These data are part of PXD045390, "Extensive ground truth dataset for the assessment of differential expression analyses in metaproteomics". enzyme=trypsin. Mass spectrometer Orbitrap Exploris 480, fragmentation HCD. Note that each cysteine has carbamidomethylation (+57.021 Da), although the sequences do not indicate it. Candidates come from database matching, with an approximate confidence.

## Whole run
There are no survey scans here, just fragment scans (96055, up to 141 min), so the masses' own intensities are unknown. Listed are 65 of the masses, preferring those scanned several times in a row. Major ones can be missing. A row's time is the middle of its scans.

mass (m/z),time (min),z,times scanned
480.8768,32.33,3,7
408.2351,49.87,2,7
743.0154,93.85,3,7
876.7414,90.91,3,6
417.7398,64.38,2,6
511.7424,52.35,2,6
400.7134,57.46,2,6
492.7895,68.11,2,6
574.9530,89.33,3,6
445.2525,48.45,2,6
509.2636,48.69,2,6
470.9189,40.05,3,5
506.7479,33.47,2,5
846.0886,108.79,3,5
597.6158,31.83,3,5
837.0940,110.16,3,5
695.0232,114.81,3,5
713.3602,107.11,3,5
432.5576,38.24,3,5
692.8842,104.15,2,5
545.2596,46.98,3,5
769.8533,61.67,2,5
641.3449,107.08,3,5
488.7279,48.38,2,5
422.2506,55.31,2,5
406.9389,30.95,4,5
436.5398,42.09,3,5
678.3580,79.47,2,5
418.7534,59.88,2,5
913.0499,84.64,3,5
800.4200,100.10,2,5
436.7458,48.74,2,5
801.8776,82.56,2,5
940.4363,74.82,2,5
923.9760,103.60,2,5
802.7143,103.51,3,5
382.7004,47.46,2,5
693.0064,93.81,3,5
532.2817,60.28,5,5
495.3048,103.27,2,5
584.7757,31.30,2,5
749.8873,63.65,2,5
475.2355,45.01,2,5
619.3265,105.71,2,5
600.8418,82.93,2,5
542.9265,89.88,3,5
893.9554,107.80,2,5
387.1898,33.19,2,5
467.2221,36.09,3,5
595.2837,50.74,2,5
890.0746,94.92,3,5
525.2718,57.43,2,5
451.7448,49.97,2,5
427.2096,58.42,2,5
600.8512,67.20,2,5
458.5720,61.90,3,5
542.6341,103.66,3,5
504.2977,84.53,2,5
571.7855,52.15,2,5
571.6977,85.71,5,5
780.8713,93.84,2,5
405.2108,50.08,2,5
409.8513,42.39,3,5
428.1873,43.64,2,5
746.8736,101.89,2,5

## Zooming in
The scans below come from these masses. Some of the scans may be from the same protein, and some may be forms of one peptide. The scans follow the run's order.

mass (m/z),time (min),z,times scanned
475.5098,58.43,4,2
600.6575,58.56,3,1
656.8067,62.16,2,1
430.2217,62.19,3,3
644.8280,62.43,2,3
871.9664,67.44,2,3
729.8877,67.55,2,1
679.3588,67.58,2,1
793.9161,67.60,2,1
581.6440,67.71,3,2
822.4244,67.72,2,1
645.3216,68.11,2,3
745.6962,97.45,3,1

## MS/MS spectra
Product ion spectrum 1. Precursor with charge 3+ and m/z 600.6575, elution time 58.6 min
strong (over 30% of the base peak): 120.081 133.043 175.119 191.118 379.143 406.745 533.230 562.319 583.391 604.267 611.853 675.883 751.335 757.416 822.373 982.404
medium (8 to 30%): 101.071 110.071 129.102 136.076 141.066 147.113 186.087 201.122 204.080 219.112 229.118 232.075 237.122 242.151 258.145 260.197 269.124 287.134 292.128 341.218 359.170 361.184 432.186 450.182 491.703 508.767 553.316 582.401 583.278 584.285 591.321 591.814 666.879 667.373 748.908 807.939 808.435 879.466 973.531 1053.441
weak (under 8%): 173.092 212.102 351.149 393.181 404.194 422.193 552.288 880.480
Explained peaks:
562.319 y9++
675.883 y11++
175.119 y1
611.853 y10++
757.416 y12++
406.745 y6++
667.373 y11-NH3++
136.076 imm Y
287.134 b4
269.124 b4-H2O
186.087 b3
432.186 b5-H2O
748.908 y12-NH3++
807.939 y13++
101.071 imm Q
553.316 y9-H2O++
666.879 y11-H2O++
Candidates:
#1 GGATYQVPVDVRPERR | 90%

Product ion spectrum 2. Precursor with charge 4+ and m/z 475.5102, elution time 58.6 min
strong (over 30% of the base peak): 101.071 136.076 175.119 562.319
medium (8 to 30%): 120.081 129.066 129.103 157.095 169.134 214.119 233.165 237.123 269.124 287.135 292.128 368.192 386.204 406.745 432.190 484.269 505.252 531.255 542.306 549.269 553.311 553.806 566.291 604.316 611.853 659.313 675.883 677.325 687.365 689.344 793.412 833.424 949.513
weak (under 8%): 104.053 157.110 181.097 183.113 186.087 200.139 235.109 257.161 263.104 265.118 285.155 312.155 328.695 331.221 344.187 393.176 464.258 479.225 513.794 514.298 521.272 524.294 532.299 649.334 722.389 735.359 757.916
Relative to scan 1, this peptide measures about 99.06 Da heavier. Recurring here: that scan's y1, y6++, y9++, y10++ and y11++. Moved by the same mass: scan 1's b3 to 285.155 (b4 here), b4 to 386.204 (b5 here).
Explained peaks:
562.319 y9++
136.076 imm Y
175.119 y1
101.071 imm Q
677.325 b7
406.745 y6++
368.192 b5-H2O
292.128 internal-YQ
531.255 b6-H2O
553.806 y9-NH3++
157.095 b2
549.269 b6
611.853 y10++
237.123 internal-TY-CO
659.313 b7-H2O
386.204 b5
129.103 a2
553.311 y9-H2O++
214.119 b3
287.135 internal-GGAT
675.883 y11++
129.066 internal-GA
393.176 internal-TYQ
521.272 a6
257.161 a4
186.087 internal-GGA
514.298 y8++ isotope
285.155 b4
312.155 internal-PVD
513.794 y8++
331.221 y2
265.118 internal-TY
649.334 a7
464.258 y7++
Candidates:
#1 VGGATYQVPVDVRPERR | 99%

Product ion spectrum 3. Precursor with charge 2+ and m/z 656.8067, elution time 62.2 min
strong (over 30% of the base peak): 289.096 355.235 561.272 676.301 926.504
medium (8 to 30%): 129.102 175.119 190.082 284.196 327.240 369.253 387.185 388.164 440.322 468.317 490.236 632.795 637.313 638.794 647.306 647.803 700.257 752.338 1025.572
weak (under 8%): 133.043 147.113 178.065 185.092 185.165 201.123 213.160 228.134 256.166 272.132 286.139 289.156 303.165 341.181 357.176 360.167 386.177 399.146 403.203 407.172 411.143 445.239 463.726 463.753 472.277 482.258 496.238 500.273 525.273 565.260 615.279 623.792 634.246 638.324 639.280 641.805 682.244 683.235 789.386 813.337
Explained peaks: none
Candidates: none found

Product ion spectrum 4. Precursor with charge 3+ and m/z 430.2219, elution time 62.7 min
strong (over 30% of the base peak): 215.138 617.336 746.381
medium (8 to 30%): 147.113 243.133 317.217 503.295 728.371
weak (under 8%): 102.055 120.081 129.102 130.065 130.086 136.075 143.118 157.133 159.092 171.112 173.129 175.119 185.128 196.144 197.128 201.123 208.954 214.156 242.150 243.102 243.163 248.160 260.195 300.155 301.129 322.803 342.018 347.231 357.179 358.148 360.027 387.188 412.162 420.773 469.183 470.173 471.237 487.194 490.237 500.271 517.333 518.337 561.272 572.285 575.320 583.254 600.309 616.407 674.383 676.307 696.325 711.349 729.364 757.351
Explained peaks:
728.371 b7
102.055 imm E
490.237 y4
175.119 y1
561.272 y5
387.188 b4
201.123 b2
676.307 y6
173.129 a2
500.271 b5
Candidates:
#1 LSGELLDASNNR | 90%

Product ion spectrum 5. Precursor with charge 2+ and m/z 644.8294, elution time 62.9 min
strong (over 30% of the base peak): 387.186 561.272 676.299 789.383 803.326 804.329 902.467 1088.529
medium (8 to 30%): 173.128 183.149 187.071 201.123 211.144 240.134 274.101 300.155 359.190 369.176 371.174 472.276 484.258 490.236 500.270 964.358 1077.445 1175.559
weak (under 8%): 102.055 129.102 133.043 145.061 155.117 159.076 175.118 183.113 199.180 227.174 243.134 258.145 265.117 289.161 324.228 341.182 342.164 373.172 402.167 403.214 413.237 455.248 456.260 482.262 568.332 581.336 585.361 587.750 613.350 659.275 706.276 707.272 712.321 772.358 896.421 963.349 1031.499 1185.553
Same neutral mass as scan 4, at another charge and at about the same time. The peaks in common include that scan's b2, b4, b5, y1, y4, y5 and y6.
Explained peaks:
676.299 y6
789.383 y7
902.467 y8
561.272 y5
387.186 b4
1088.529 y10
274.101 internal-SGE
201.123 b2
173.128 a2
490.236 y4
1175.559 y11
500.270 b5
359.190 a4
300.155 internal-GEL
472.276 a5
187.071 internal-GE
369.176 b4-H2O
240.134 b3-H2O
482.262 b5-H2O
243.134 internal-EL
258.145 b3
1031.499 y9
227.174 internal-LL
175.118 y1
145.061 internal-SG
183.113 b2-H2O
613.350 b6
199.180 internal-LL-CO
772.358 y7-NH3
659.275 y6-NH3
159.076 internal-AS
102.055 imm E
413.237 internal-GELL
585.361 a6
289.161 y2
Candidates:
#1 LSGELLDASNNR | 99%
Likely interfering peptide: LPLCPPCGGCR [z=2] - b2 211.144, b3 324.228, b4 484.258, y6 706.276, y7 803.326

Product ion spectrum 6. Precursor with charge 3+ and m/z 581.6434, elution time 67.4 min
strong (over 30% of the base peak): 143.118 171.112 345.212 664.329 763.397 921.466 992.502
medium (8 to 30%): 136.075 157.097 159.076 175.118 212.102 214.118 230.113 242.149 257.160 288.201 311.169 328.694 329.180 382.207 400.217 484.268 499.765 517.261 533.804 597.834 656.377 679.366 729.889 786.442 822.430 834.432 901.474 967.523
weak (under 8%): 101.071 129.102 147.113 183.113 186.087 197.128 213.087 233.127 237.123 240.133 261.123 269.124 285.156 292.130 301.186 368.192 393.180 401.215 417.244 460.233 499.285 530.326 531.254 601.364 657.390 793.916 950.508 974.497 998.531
Relative to scan 2, the neutral mass is about 156.10 Da lighter. Recurring here: that scan's b2, b3, b4 and y1. Moved by the same mass, divided by the ion's charge: that scan's y6++ to 328.694 (y5++ here), y9++ to 484.268 (y8++ here), y10++ to 533.804 (y9++ here), y11++ to 597.834 (y10++ here).
Explained peaks:
214.118 b3
136.075 imm Y
656.377 y5
822.430 y15++
729.889 y12++
679.366 y11++
157.097 b2
484.268 y8++
533.804 y9++
257.160 a4
212.102 internal-GAT-H2O
175.118 y1
597.834 y10++
328.694 y5++
967.523 y8
230.113 internal-GAT
129.102 a2
950.508 y8-NH3
793.916 y14++
368.192 b5-H2O
285.156 b4
101.071 imm Q
186.087 internal-GGA
401.215 y3
531.254 b6-H2O
Candidates:
#1 VGGATYQVPVDVRPER | 99%
Likely interfering peptide: AVASAVFGDPTK [z=2] - y1 147.113, b2 171.112, b3 242.149, b4 329.180, y3 345.212, b5 400.217, b6 499.285, y5 517.261, y6 664.329, y7 763.397, y8 834.432, y9 921.466, y10 992.502

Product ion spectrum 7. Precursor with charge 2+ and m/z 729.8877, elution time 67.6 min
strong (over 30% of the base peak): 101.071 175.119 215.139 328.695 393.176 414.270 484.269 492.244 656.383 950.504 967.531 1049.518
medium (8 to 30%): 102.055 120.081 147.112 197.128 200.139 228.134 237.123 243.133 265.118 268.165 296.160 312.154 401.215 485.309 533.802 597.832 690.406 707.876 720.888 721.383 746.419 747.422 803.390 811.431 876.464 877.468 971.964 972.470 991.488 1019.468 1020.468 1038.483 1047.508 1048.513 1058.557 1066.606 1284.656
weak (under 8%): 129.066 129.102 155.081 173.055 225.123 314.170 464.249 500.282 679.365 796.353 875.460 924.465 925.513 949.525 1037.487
Relative to scan 6, this peptide measures about 284.15 Da lighter. Recurring here: that scan's y1, y3, y5, y8, y8++, y9++, y10++ and y11++.
Explained peaks:
656.383 y5
967.531 y8
393.176 b3
101.071 imm Q
950.504 y8-NH3
484.269 y8++
492.244 b4
175.119 y1
237.123 a2
803.390 b7
265.118 b2
401.215 y3
1284.656 b11
102.055 imm E
197.128 internal-VP
597.832 y10++
1058.557 b9
228.134 internal-QV
1066.606 y9
721.383 parent-H2O++ isotope
312.154 internal-PVD
200.139 internal-QV-CO
533.802 y9++
720.888 parent-H2O++
314.170 internal-VDV
949.525 y8-H2O
679.365 y11++
464.249 a4
Candidates:
#1 TYQVPVDVRPER | 99%

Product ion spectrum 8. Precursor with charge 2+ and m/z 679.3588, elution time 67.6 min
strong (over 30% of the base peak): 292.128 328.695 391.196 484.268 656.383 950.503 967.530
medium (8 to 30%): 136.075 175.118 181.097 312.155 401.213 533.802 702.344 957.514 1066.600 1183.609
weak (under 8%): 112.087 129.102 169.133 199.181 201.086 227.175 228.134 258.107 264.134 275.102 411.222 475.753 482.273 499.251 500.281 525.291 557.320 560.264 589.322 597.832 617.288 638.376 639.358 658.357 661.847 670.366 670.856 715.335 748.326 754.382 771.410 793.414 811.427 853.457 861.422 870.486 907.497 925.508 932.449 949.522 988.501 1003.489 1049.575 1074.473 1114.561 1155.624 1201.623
Relative to scan 7, this peptide measures about 101.06 Da lighter. The peaks in common include scan 7's y1, y3, y5, y8, y8++, y9, y9++ and y10++. Moved by the same mass: scan 7's b4 to 391.196 (b3 here), b7 to 702.344 (b6 here), b9 to 957.514 (b8 here), b11 to 1183.609 (b10 here).
Explained peaks:
292.128 b2
656.383 y5
967.530 y8
484.268 y8++
328.695 y5++
950.503 y8-NH3
391.196 b3
175.118 y1
136.075 imm Y
702.344 b6
533.802 y9++
1183.609 b10
401.213 y3
312.155 internal-PVD
1066.600 y9
957.514 b8
275.102 b2-NH3
1049.575 y9-NH3
411.222 internal-VPVD
670.856 parent-NH3++
597.832 y10++
949.522 y8-H2O
475.753 y8-NH3++
639.358 y5-NH3
771.410 y6
482.273 internal-VRPE
112.087 imm R-NH3
264.134 a2
754.382 y6-NH3
557.320 y4
525.291 y9-NH3++
638.376 y5-H2O
228.134 internal-QV
589.322 y10-NH3++
853.457 y7-NH3
Candidates:
#1 YQVPVDVRPER | 90%

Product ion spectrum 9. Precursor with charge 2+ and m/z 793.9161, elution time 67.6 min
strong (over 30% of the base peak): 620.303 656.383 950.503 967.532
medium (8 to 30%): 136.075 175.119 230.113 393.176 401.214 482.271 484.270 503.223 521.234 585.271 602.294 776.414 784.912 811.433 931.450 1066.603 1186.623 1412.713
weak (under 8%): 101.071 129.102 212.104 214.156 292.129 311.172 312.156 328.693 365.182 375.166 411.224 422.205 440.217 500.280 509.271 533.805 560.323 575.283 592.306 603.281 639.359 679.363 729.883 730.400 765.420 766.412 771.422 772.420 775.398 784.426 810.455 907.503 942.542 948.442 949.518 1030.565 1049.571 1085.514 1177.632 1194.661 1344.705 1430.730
Relative to scan 7, the neutral mass is about 128.06 Da heavier. The peaks in common include scan 7's y1, y3, y5, y8, y8++, y9, y9++ and y11++. Moved by the same mass: that scan's b2 to 393.176 (b4 here), b3 to 521.234 (b5 here), b4 to 620.303 (b6 here), b7 to 931.450 (b9 here), b9 to 1186.623 (b11 here).
Explained peaks:
656.383 y5
967.532 y8
620.303 b6
950.503 y8-NH3
175.119 y1
931.450 b9
401.214 y3
1412.713 b13
602.294 b6-H2O
484.270 y8++
784.912 parent-H2O++
521.234 b5
393.176 b4
482.271 internal-VRPE
1186.623 b11
1066.603 y9
230.113 b3
503.223 b5-H2O
136.075 imm Y
375.166 b4-H2O
603.281 b6-NH3
729.883 y12++
292.129 internal-YQ
1049.571 y9-NH3
533.805 y9++
592.306 a6
411.224 internal-VPVD
679.363 y11++
639.359 y5-NH3
312.156 internal-PVD
101.071 a2
1177.632 y10-NH3
1194.661 y10
949.518 y8-H2O
212.104 b3-H2O
365.182 a4
Candidates:
#1 GATYQVPVDVRPER | 99%

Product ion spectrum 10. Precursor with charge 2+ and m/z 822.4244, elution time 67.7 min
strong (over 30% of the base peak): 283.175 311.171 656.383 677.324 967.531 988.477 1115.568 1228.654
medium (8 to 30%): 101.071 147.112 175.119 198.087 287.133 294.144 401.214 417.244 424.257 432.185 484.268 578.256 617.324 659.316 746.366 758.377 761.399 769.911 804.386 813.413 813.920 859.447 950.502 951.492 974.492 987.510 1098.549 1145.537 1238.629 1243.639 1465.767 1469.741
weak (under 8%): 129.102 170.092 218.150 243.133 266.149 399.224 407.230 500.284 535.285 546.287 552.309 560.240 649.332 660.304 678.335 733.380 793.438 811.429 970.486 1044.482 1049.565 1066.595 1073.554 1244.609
Against scan 9, this peptide measures about 57.02 Da heavier. Shared peaks include that scan's y1, y3, y5, y8, y8++ and y9. Shifted by that mass: that scan's b3 to 287.133 (b4 here), b5 to 578.256 (b6 here), b6 to 677.324 (b7 here), b9 to 988.477 (b10 here), b11 to 1243.639 (b12 here).
Explained peaks:
656.383 y5
967.531 y8
677.324 b7
988.477 b10
950.502 y8-NH3
175.119 y1
101.071 imm Q
401.214 y3
813.920 parent-NH3++
659.316 b7-H2O
424.257 internal-QVPV
1469.741 b14
1243.639 b12
578.256 b6
484.268 y8++
287.133 b4
432.185 b5-H2O
660.304 b7-NH3
1049.565 y9-NH3
1066.595 y9
560.240 b6-H2O
649.332 a7
Candidates:
#1 GGATYQVPVDVRPER | 85%

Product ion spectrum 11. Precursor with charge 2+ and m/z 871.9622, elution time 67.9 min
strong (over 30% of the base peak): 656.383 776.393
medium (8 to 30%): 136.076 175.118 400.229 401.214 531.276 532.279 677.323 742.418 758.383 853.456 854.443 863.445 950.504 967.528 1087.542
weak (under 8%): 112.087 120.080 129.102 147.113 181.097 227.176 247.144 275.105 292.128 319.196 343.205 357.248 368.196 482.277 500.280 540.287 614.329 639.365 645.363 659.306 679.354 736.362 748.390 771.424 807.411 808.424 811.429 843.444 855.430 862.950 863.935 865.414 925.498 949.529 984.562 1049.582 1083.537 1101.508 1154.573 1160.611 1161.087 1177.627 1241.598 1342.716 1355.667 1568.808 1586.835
The same neutral mass as scan 6, at another charge and at about the same time. Recurring here: that scan's y1, y3, y5, y8 and y11++.
Explained peaks:
656.383 y5
776.393 b8
1087.542 b11
175.118 y1
967.528 y8
950.504 y8-NH3
853.456 y7-NH3
677.323 b7
401.214 y3
863.445 parent-NH3++
136.076 imm Y
758.383 b8-H2O
1568.808 b15
862.950 parent-H2O++
1342.716 b13
292.128 internal-YQ
679.354 y11++
771.424 y6
855.430 b9-H2O
1177.627 y10-NH3
1586.835 y14
1049.582 y9-NH3
949.529 y8-H2O
368.196 b5-H2O
659.306 b7-H2O
112.087 imm R-NH3
639.365 y5-NH3
129.102 a2
540.287 y4-NH3
Candidates:
#1 VGGATYQVPVDVRPER | 99%

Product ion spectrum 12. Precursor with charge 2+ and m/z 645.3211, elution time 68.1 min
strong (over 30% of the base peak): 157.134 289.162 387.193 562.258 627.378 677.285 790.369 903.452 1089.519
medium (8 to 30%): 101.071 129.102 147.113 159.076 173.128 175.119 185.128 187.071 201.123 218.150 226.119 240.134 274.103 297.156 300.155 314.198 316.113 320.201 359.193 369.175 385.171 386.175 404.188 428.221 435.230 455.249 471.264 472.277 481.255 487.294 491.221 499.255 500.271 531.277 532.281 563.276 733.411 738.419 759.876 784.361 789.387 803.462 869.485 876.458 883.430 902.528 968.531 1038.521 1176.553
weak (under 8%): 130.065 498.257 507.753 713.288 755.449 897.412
Relative to scan 5, this peptide measures about 0.98 Da heavier. The peaks in common include scan 5's b2, b5, y1 and y2. Moved by the same mass: scan 5's y4 to 491.221, y5 to 562.258, y6 to 677.285, y7 to 790.369, y8 to 903.452.
Explained peaks:
677.285 y6
289.162 y2
790.369 y7
903.452 y8
1089.519 y10
562.258 y5
201.123 b2
173.128 a2
274.103 internal-SGE
1176.553 y11
500.271 b5
187.071 internal-GE
300.155 internal-GEL
491.221 y4
240.134 b3-H2O
472.277 a5
175.119 y1
404.188 y3
369.175 b4-H2O
159.076 internal-AS
Candidates:
#1 LSGELLDASN(deam)NR | 95%

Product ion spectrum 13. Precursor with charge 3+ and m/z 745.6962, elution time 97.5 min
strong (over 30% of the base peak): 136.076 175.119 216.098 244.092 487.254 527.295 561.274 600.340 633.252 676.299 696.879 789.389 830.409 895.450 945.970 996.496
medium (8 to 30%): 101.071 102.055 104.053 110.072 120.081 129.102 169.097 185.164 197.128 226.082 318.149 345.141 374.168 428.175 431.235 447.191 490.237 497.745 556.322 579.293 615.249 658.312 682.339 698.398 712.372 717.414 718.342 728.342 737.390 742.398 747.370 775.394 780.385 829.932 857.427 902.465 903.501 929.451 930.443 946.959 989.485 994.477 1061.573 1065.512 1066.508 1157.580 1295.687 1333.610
Compared with scan 5, this peptide measures about 946.42 Da heavier. The peaks in common include scan 5's y1, y4, y5, y7 and y8. Shifted by that mass: that scan's b4 to 1333.610 (b12 here).
Explained peaks:
676.299 b6
996.496 y18++
244.092 b2
216.098 a2
561.274 y5
789.389 y7
945.970 y17++
175.119 y1
895.450 y16++
226.082 b2-H2O
829.932 y15++
490.237 y4
102.055 imm E
447.191 internal-TMVD
902.465 y8
1333.610 b12
104.053 imm M
658.312 b12-H2O++
428.175 b4-H2O
345.141 b3
780.385 b14++
Candidates:
#1 NETTMVDRLSGELLDASNNR | 99%

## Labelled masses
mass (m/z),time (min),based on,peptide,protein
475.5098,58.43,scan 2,VGGATYQVPVDVRPERR,rpsG
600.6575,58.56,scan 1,GGATYQVPVDVRPERR,rpsG
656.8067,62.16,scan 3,unknown,-
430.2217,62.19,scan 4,LSGELLDASNNR,rpsG
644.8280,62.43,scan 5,LSGELLDASNNR,rpsG
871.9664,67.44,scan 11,VGGATYQVPVDVRPER,rpsG
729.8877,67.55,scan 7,TYQVPVDVRPER,rpsG
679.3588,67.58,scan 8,YQVPVDVRPER,rpsG
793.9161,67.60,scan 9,GATYQVPVDVRPER,rpsG
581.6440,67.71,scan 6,VGGATYQVPVDVRPER,rpsG
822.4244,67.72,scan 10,GGATYQVPVDVRPER,rpsG
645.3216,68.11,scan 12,LSGELLDASN(deam)NR,rpsG
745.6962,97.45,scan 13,NETTMVDRLSGELLDASNNR,rpsG

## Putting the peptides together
- Scans 1, 2, 4, 5, 6, 7, 8, 9, 10, 11, 12 and 13: 9 peptides of Small ribosomal subunit protein uS7 (rpsG, Q1MIE5, Rhizobium johnstonii). These scans cover residues 80-96 and 112-131 of its 156 residues.